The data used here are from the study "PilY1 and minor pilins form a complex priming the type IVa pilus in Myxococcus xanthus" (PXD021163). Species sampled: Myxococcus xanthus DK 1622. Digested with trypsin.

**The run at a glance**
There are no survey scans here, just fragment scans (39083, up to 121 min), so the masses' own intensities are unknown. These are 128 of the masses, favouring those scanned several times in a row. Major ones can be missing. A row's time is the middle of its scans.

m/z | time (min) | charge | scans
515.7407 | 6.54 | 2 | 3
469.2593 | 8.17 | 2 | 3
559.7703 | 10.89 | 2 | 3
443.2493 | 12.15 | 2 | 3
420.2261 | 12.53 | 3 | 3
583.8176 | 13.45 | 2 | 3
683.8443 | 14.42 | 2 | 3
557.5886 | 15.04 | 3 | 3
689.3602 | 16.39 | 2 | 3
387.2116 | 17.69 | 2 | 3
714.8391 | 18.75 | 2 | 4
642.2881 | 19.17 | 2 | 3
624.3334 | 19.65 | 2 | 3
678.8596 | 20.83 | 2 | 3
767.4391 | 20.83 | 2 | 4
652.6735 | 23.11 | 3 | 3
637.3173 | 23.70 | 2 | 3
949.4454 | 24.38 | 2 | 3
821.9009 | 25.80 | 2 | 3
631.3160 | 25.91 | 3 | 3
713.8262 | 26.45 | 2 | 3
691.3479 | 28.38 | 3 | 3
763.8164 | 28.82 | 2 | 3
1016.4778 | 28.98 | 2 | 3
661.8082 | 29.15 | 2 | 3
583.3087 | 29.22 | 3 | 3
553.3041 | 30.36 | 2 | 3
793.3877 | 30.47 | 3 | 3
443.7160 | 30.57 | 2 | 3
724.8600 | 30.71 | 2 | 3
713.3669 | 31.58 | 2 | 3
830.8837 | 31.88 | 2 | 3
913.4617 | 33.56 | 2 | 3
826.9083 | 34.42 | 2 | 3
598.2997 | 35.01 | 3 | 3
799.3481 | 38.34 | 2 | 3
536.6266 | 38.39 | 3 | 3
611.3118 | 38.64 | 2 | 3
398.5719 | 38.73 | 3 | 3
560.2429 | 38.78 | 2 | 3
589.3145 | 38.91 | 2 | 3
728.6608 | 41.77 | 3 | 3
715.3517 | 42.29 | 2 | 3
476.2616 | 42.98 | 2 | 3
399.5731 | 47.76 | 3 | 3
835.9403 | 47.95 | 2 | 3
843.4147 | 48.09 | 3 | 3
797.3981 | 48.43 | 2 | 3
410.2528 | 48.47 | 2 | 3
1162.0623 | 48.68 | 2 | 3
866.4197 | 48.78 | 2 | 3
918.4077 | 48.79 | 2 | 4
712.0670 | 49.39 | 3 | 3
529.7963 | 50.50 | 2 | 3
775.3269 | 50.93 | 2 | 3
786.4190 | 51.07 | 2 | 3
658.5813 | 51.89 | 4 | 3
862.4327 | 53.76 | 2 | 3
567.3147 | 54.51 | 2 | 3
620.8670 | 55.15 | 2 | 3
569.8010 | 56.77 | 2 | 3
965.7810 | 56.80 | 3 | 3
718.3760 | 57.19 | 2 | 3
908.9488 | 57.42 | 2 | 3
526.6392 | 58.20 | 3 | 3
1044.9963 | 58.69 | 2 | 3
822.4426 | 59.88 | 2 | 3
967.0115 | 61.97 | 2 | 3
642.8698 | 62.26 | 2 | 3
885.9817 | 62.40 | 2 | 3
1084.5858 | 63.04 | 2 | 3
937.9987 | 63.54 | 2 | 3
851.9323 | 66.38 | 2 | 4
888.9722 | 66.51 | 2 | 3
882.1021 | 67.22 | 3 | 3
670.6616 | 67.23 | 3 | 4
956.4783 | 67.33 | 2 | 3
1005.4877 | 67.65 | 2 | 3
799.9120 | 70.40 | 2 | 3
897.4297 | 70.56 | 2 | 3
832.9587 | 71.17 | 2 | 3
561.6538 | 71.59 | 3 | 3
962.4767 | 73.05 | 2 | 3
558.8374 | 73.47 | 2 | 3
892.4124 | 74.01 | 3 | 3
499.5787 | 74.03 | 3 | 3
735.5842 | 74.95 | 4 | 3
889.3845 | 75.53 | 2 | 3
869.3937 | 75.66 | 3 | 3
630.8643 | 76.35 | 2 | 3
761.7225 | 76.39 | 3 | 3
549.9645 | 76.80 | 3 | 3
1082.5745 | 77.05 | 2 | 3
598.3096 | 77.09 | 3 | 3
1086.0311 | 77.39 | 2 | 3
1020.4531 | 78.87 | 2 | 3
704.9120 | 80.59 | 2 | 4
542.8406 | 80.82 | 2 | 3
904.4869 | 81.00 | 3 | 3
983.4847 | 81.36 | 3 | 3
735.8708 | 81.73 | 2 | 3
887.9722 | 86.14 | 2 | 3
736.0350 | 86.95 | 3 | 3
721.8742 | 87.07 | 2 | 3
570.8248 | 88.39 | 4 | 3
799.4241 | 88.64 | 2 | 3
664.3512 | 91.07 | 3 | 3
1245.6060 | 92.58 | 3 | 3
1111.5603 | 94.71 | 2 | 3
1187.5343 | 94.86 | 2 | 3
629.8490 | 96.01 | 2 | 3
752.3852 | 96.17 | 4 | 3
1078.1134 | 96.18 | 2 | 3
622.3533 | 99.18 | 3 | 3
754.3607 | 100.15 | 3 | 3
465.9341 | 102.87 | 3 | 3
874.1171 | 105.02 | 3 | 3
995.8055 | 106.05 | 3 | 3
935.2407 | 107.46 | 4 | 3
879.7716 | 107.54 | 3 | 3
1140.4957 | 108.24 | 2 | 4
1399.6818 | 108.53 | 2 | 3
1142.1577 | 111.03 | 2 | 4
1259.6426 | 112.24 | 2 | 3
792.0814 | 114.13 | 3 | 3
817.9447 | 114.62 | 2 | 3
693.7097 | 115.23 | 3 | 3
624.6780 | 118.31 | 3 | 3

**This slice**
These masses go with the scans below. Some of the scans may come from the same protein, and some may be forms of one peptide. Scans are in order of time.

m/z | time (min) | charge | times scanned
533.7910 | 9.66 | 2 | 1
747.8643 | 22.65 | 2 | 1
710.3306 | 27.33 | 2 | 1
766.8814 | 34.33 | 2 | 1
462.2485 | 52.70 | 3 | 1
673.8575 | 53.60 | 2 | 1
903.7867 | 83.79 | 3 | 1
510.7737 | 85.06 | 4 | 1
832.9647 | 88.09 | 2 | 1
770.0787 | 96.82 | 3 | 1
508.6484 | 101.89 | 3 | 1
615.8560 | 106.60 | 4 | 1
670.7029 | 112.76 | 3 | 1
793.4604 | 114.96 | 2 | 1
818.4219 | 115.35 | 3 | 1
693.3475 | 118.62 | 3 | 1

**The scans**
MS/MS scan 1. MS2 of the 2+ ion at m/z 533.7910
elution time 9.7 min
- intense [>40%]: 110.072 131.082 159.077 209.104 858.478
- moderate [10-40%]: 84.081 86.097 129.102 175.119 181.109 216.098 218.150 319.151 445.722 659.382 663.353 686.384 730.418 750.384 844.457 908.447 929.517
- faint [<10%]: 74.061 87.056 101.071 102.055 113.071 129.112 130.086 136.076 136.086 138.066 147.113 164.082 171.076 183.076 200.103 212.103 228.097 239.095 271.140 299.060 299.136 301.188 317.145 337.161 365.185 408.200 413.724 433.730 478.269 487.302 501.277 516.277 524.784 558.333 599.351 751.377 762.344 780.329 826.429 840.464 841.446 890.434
First choice: HAQATAALQR (prob. 99%)
Source protein: Tetratricopeptide repeat protein (MXAN_6419, Q1CYI0)
Ion assignments:
175.119 y1
487.302 y4
558.333 y5
659.382 y6
730.418 y7
858.478 y8
929.517 y9
209.104 b2
337.161 b3
408.200 b4
840.464 y8-H2O
841.446 y8-NH3
319.151 b3-H2O
181.109 a2
524.784 precursor-H2O(2+)
200.103 int. AQ
271.140 int. AQA
74.061 imm. T
86.097 imm. L/I
101.071 imm. Q
110.072 imm. H
Probable second peptide in the scan: SAGTSGQLM(ox)AK/2 at m/z 533.76, with y1 147.113, b2 159.077, b3 216.098, y2 218.150, b4 317.145, y3 365.185, y4 478.269, y6 663.353, y7 750.384, y9 908.447

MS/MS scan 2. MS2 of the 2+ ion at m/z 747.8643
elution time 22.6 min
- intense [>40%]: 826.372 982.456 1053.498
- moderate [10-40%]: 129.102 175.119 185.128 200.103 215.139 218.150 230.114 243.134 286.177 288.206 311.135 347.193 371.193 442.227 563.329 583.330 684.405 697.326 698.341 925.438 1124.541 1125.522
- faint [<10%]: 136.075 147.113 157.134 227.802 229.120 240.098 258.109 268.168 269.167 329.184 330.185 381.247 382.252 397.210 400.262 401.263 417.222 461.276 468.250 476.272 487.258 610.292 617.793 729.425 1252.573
First choice: LEQAAGVESGNTYR (prob. 99%)
Source protein: Tetratricopeptide repeat protein (MXAN_6419, Q1CYI0)
Ion assignments:
175.119 y1
610.292 y5
697.326 y6
826.372 y7
925.438 y8
982.456 y9
1053.498 y10
1124.541 y11
243.134 b2
371.193 b3
442.227 b4
617.793 y12-H2O(2+)
215.139 a2
200.103 int. QA
229.120 int. VE
230.114 int. EQ-CO
240.098 int. EQ-H2O
258.109 int. EQ
136.075 imm. Y

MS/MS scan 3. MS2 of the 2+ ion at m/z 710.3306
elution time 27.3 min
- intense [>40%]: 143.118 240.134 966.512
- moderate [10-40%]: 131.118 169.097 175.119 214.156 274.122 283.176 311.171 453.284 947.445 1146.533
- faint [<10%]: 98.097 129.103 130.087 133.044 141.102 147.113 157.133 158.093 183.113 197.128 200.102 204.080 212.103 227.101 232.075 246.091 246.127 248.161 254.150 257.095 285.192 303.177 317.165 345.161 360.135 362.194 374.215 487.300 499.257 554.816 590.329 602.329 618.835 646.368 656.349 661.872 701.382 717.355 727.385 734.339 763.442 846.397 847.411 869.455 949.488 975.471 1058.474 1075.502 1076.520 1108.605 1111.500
First choice: LC(cam)AQTEDDIAGAR (prob. 99%)
Source protein: Tetratricopeptide repeat protein (MXAN_6419, Q1CYI0)
Ion assignments:
175.119 y1
303.177 y3
374.215 y4
487.300 y5
602.329 y6
717.355 y7
846.397 y8
947.445 y9
1075.502 y10
1146.533 y11
274.122 b2
345.161 b3
158.093 y1-NH3
1058.474 y10-NH3
246.127 a2
317.165 a3
200.102 int. AGA
360.135 int. C(cam)AQ
133.044 imm. C(cam)
Probable second peptide in the scan: MGGVTQLNEESGAK/2 at m/z 710.84, with y1 147.113, b3 246.091, y8 847.411, y9 975.471, y10 1076.520

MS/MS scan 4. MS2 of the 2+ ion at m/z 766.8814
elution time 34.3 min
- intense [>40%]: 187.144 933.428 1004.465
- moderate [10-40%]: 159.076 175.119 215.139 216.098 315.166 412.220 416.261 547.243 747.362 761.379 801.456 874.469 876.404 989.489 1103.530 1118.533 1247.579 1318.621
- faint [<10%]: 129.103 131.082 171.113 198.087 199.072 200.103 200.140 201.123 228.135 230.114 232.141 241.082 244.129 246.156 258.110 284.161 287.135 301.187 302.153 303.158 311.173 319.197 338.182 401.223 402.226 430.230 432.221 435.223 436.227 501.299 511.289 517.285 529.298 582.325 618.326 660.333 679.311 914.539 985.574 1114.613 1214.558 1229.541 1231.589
First choice: TLSQVAGEESDAVAR (prob. 99%)
Source protein: Tetratricopeptide repeat protein (MXAN_6419, Q1CYI0)
Ion assignments:
175.119 y1
246.156 y2
416.261 y4
618.326 y6
747.362 y7
876.404 y8
933.428 y9
1004.465 y10
1103.530 y11
1231.589 y12
1318.621 y13
215.139 b2
430.230 b4
529.298 b5
1214.558 y12-NH3
284.161 b3-H2O
412.220 b4-H2O
511.289 b5-H2O
582.325 b6-H2O
187.144 a2
501.299 a5
171.113 int. VA
198.087 int. SQ-H2O
200.140 int. QV-CO
201.123 int. LS
216.098 int. SQ
228.135 int. QV
258.110 int. AGE
315.166 int. SQV

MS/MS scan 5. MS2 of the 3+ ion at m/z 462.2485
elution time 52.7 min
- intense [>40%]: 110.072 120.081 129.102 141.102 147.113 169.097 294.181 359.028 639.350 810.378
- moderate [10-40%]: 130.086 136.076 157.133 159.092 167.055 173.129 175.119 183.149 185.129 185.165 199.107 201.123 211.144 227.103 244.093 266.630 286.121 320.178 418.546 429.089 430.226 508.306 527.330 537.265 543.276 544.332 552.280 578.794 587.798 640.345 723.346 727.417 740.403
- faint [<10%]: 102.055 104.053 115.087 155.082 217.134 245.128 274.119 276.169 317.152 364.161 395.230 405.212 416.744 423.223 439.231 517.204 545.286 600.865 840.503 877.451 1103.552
First choice: LPAPEHTPFTFK (prob. 99%)
Source protein: Tetratricopeptide repeat protein (MXAN_6419, Q1CYI0)
Ion assignments:
147.113 y1
294.181 y2
395.230 y3
639.350 y5
320.178 y5(2+)
740.403 y6
877.451 y7
439.231 y7(2+)
1103.552 y9
552.280 y9(2+)
587.798 y10(2+)
211.144 b2
129.102 y1-H2O
130.086 y1-NH3
276.169 y2-H2O
430.226 y7-H2O(2+)
543.276 y9-H2O(2+)
578.794 y10-H2O(2+)
183.149 a2
364.161 int. PEH
102.055 imm. E
110.072 imm. H
120.081 imm. F

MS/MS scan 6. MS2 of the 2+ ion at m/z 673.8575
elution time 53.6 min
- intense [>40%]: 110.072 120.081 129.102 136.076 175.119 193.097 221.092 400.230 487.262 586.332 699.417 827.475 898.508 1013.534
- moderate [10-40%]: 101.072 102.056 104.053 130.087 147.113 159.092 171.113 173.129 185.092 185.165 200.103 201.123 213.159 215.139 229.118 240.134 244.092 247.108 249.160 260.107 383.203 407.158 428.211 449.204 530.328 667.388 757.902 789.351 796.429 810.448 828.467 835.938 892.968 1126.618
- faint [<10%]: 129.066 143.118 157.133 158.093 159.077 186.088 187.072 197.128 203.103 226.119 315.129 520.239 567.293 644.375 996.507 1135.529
First choice: GYLDAQLVSPGAR (prob. 99%)
Source protein: Tetratricopeptide repeat protein (MXAN_6419, Q1CYI0)
Ion assignments:
175.119 y1
400.230 y4
487.262 y5
586.332 y6
699.417 y7
827.475 y8
898.508 y9
1013.534 y10
1126.618 y11
221.092 b2
449.204 b4
520.239 b5
158.093 y1-NH3
383.203 y4-NH3
810.448 y8-NH3
996.507 y10-NH3
193.097 a2
129.066 int. GA
159.077 int. DA-CO
185.092 int. SP
185.165 int. LV-CO
187.072 int. DA
200.103 int. AQ
201.123 int. LD-CO
213.159 int. LV
226.119 int. PGA
229.118 int. LD
315.129 int. DAQ
428.211 int. LDAQ
101.072 imm. Q
136.076 imm. Y

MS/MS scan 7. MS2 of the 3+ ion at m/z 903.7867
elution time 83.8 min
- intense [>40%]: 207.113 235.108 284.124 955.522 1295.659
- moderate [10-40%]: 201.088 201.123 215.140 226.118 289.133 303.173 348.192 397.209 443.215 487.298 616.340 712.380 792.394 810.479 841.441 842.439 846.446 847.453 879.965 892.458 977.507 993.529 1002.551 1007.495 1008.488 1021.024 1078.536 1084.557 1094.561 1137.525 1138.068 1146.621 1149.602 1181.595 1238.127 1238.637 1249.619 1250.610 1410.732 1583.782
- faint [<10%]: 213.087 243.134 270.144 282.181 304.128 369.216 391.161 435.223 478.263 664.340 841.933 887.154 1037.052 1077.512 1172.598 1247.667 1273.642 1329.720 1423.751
First choice: no peptide assigned

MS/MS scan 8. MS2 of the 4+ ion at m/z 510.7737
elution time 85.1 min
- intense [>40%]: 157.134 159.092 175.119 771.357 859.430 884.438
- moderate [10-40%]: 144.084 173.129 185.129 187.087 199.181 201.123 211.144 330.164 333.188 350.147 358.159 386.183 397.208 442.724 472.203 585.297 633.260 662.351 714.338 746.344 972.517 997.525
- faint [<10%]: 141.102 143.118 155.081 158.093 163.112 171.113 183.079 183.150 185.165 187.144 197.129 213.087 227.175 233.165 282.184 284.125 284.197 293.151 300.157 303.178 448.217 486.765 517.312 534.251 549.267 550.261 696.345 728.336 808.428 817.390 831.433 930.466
First choice: LAPDHPDALLLLGELC(cam)HR (prob. 99%)
Source protein: Tetratricopeptide repeat protein (MXAN_6419, Q1CYI0)
Ion assignments:
175.119 y1
472.203 y3
585.297 y4
293.151 y4(2+)
714.338 y5
771.357 y6
386.183 y6(2+)
884.438 y7
442.724 y7(2+)
997.525 y8
185.129 b2
282.184 b3
397.208 b4
746.344 b7
817.390 b8
930.466 b9
158.093 y1-NH3
728.336 b7-H2O
157.134 a2
143.118 int. LG-CO
171.113 int. LG
199.181 int. LL-CO
213.087 int. PD
227.175 int. LL
284.125 int. APD
284.197 int. LLG
300.157 int. DAL
350.147 int. PDH
633.260 int. PDHPDA

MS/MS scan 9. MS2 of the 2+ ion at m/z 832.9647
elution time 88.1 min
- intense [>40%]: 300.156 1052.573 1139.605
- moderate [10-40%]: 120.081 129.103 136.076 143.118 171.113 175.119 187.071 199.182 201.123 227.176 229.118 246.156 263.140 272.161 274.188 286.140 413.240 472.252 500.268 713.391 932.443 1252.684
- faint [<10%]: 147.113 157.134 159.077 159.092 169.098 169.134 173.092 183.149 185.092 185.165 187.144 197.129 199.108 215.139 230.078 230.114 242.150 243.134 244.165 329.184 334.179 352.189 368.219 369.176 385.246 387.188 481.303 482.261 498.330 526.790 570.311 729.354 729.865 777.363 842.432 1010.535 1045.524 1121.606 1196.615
First choice: GELLLSPLEQLPEAR (prob. 99%)
Source protein: Tetratricopeptide repeat protein (MXAN_6419, Q1CYI0)
Ion assignments:
175.119 y1
246.156 y2
472.252 y4
713.391 y6
842.432 y7
1052.573 y9
526.790 y9(2+)
1139.605 y10
570.311 y10(2+)
1252.684 y11
187.071 b2
300.156 b3
413.240 b4
159.077 a2
272.161 a3
385.246 a4
185.092 int. SP
199.182 int. LL-CO
201.123 int. LS
215.139 int. EL-CO
227.176 int. LL
242.150 int. QL
243.134 int. EL

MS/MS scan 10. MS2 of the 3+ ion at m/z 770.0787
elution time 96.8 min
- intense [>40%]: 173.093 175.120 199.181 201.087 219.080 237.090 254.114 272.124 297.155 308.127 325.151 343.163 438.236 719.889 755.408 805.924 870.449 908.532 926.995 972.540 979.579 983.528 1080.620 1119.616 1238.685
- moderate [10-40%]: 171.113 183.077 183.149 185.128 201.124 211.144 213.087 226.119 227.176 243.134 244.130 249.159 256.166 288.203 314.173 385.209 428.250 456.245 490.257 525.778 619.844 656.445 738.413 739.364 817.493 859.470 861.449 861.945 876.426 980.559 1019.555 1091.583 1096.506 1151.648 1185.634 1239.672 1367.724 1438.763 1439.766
First choice: EAAALLETAAESATAHDAALLLR (prob. 99%)
Source protein: Tetratricopeptide repeat protein (MXAN_6419, Q1CYI0)
Ion assignments:
175.120 y1
288.203 y2
656.445 y6
908.532 y8
979.579 y9
1080.620 y10
1151.648 y11
1238.685 y12
619.844 y12(2+)
1367.724 y13
1438.763 y14
719.889 y14(2+)
755.408 y15(2+)
805.924 y16(2+)
926.995 y18(2+)
983.528 y19(2+)
201.087 b2
272.124 b3
343.163 b4
456.245 b5
870.449 b9
861.449 y17-H2O(2+)
861.945 y17-NH3(2+)
183.077 b2-H2O
254.114 b3-H2O
325.151 b4-H2O
438.236 b5-H2O
173.093 a2
244.130 a3
428.250 a5
185.128 int. AL
199.181 int. LL-CO
227.176 int. LL
243.134 int. LE
256.166 int. AAL
1439.766 y14 isotope

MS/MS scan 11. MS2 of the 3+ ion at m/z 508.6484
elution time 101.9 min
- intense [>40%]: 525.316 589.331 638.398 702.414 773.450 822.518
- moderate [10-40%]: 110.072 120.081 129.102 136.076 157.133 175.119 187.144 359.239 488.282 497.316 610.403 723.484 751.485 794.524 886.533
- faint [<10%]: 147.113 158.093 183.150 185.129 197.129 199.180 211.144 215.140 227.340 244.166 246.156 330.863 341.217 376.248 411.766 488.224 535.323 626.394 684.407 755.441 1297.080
First choice: RPASLLLALTELAR (prob. 99%)
Source protein: Tetratricopeptide repeat protein (MXAN_6419, Q1CYI0)
Ion assignments:
175.119 y1
246.156 y2
359.239 y3
488.282 y4
589.331 y5
702.414 y6
773.450 y7
886.533 y8
525.316 b5
638.398 b6
751.485 b7
376.248 b7(2+)
822.518 b8
411.766 b8(2+)
158.093 y1-NH3
755.441 y7-H2O
497.316 a5
610.403 a6
723.484 a7
794.524 a8
157.133 int. LA-CO
185.129 int. LA
187.144 int. LT-CO
197.129 int. LT-H2O
215.140 int. LT

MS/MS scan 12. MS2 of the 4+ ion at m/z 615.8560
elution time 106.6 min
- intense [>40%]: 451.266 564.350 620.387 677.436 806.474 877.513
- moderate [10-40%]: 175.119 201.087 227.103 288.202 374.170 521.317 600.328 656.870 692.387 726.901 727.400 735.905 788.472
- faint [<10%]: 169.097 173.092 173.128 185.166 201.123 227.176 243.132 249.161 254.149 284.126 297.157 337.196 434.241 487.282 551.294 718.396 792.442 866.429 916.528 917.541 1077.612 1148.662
First choice: KAHALVPAQGPELASLAELLYLR (prob. 99%)
Source protein: Tetratricopeptide repeat protein (MXAN_6419, Q1CYI0)
Ion assignments:
175.119 y1
288.202 y2
451.266 y3
564.350 y4
677.436 y5
806.474 y6
877.513 y7
1077.612 y9
1148.662 y10
337.196 b3
521.317 b5
620.387 b6
788.472 b8
916.528 b9
487.282 b10(2+)
600.328 b12(2+)
656.870 b13(2+)
692.387 b14(2+)
735.905 b15(2+)
792.442 b16(2+)
434.241 y3-NH3
726.901 b15-H2O(2+)
727.400 b15-NH3(2+)
169.097 int. PA
173.092 int. AE-CO
173.128 int. SL-CO
201.087 int. AE
201.123 int. SL
227.103 int. PE
227.176 int. LL
243.132 int. EL
297.157 int. PAQ

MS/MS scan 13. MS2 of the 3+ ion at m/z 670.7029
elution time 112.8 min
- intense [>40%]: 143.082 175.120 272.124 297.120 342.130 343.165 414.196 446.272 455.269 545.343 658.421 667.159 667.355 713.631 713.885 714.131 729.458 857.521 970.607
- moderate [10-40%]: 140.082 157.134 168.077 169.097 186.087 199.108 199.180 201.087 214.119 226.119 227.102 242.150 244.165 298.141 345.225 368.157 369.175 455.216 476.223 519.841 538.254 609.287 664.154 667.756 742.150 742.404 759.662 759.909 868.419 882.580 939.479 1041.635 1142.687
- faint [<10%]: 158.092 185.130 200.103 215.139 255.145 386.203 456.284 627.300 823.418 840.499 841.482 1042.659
First choice: AAEAAPEDLTALQALVTGLR (prob. 99%)
Source protein: Tetratricopeptide repeat protein (MXAN_6419, Q1CYI0)
Ion assignments:
175.120 y1
345.225 y3
446.272 y4
545.343 y5
658.421 y6
729.458 y7
857.521 y8
970.607 y9
1041.635 y10
1142.687 y11
143.082 b2
272.124 b3
343.165 b4
414.196 b5
868.419 b9
158.092 y1-NH3
840.499 y8-NH3
386.203 a5
157.134 int. AL-CO
169.097 int. AP
185.130 int. AL
199.108 int. PE-CO
200.103 int. QA
201.087 int. AE
215.139 int. LT
227.102 int. PE
242.150 int. LQ
298.141 int. APE
342.130 int. PED
369.175 int. EAAP
455.216 int. PEDL
627.300 int. PEDLTA

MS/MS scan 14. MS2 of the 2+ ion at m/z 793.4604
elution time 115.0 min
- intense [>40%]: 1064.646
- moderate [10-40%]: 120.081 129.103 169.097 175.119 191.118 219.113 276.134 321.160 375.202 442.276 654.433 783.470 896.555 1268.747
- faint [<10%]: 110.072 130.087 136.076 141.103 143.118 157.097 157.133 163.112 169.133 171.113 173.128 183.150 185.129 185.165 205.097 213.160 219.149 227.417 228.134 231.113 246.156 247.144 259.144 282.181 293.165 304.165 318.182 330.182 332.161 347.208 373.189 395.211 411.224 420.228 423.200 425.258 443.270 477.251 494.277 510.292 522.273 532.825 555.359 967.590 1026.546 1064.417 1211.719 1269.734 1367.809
First choice: AFVGFPALEVLPGLR (prob. 99%)
Source protein: Tetratricopeptide repeat protein (MXAN_6419, Q1CYI0)
Ion assignments:
175.119 y1
442.276 y4
555.359 y5
654.433 y6
783.470 y7
896.555 y8
967.590 y9
1064.646 y10
532.825 y10(2+)
1211.719 y11
1268.747 y12
1367.809 y13
219.113 b2
318.182 b3
375.202 b4
522.273 b5
425.258 y4-NH3
191.118 a2
347.208 a4
494.277 a5
129.103 int. VG-CO
141.103 int. PA-CO
143.118 int. GL-CO
157.097 int. VG
157.133 int. AL-CO
169.097 int. PA
171.113 int. GL
185.129 int. AL
185.165 int. VL-CO
205.097 int. GF
213.160 int. VL
219.149 int. FV-CO
247.144 int. FV
282.181 int. PAL
304.165 int. FVG
373.189 int. GFPA
411.224 int. PALE
510.292 int. PALEV
120.081 imm. F

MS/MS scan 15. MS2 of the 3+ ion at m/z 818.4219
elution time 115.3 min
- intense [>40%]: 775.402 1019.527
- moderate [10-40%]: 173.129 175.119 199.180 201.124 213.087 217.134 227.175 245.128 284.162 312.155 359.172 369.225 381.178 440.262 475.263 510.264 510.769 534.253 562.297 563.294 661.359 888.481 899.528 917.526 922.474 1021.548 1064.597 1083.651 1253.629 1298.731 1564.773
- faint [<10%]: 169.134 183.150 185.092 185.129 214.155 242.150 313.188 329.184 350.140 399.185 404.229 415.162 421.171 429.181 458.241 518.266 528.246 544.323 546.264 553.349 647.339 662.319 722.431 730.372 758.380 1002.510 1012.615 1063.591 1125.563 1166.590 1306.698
First choice: ISDFALQIPDVSFPFNVSAGATR selected as M+1 (prob. 99%)
Source protein: Tetratricopeptide repeat protein (MXAN_6419, Q1CYI0)
Ion assignments:
175.119 y1
404.229 y4
475.263 y5
562.297 y6
661.359 y7
922.474 y9
1019.527 y10
510.264 y10(2+)
1166.590 y11
1253.629 y12
1564.773 y15
201.124 b2
534.253 b5
647.339 b6
775.402 b7
888.481 b8
458.241 y5-NH3
1002.510 y10-NH3
758.380 b7-NH3
173.129 a2
185.092 int. PD-CO
185.129 int. AL
213.087 int. PD
214.155 int. LQ-CO
217.134 int. FP-CO
242.150 int. LQ
245.128 int. FP
312.155 int. PDV
313.188 int. ALQ
359.172 int. PFN
399.185 int. PDVS
421.171 int. SDFA
510.769 y10(2+) isotope

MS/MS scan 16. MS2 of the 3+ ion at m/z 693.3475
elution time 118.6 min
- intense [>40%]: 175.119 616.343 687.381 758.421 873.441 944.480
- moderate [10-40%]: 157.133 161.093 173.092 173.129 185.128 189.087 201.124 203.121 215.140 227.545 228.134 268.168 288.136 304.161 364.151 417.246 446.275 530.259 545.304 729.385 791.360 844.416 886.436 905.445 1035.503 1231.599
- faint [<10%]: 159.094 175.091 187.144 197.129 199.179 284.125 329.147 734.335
First choice: LADAYEALGMVADAAAQLER (prob. 99%)
Source protein: Tetratricopeptide repeat protein (MXAN_6419, Q1CYI0)
Ion assignments:
175.119 y1
304.161 y2
417.246 y3
545.304 y4
616.343 y5
687.381 y6
758.421 y7
873.441 y8
944.480 y9
1231.599 y12
185.128 b2
734.335 b7
886.436 b9-H2O
157.133 a2
288.136 int. GMV
329.147 int. ADAA
364.151 int. AYE

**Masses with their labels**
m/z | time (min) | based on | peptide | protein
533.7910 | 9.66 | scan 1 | HAQATAALQR | Tetratricopeptide repeat protein (Q1CYI0)
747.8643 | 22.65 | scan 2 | LEQAAGVESGNTYR | Tetratricopeptide repeat protein (Q1CYI0)
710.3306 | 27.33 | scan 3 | LC(cam)AQTEDDIAGAR | Tetratricopeptide repeat protein (Q1CYI0)
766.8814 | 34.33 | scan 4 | TLSQVAGEESDAVAR | Tetratricopeptide repeat protein (Q1CYI0)
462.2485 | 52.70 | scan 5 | LPAPEHTPFTFK | Tetratricopeptide repeat protein (Q1CYI0)
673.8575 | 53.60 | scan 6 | GYLDAQLVSPGAR | Tetratricopeptide repeat protein (Q1CYI0)
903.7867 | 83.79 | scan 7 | unknown | -
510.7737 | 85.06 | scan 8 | LAPDHPDALLLLGELC(cam)HR | Tetratricopeptide repeat protein (Q1CYI0)
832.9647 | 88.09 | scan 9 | GELLLSPLEQLPEAR | Tetratricopeptide repeat protein (Q1CYI0)
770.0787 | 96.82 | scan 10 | EAAALLETAAESATAHDAALLLR | Tetratricopeptide repeat protein (Q1CYI0)
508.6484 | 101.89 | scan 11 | RPASLLLALTELAR | Tetratricopeptide repeat protein (Q1CYI0)
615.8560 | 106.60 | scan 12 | KAHALVPAQGPELASLAELLYLR | Tetratricopeptide repeat protein (Q1CYI0)
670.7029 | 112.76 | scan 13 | AAEAAPEDLTALQALVTGLR | Tetratricopeptide repeat protein (Q1CYI0)
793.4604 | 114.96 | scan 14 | AFVGFPALEVLPGLR | Tetratricopeptide repeat protein (Q1CYI0)
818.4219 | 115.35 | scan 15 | ISDFALQIPDVSFPFNVSAGATR selected as M+1 | Tetratricopeptide repeat protein (Q1CYI0)
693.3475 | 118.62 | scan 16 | LADAYEALGMVADAAAQLER | Tetratricopeptide repeat protein (Q1CYI0)

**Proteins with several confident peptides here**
- Scans 1, 2, 3, 4, 5, 6, 8, 9, 10, 11, 12, 13, 14, 15 and 16: 15 peptides of Tetratricopeptide repeat protein (MXAN_6419, Q1CYI0). These scans cover residues 30-67, 119-130, 436-448, 457-474, 1272-1285, 1418-1427, 1508-1530, 1551-1573, 2343-2362, 2762-2776, 2784-2798, 2838-2851, 2854-2873 and 2917-2929 of its 3182 residues.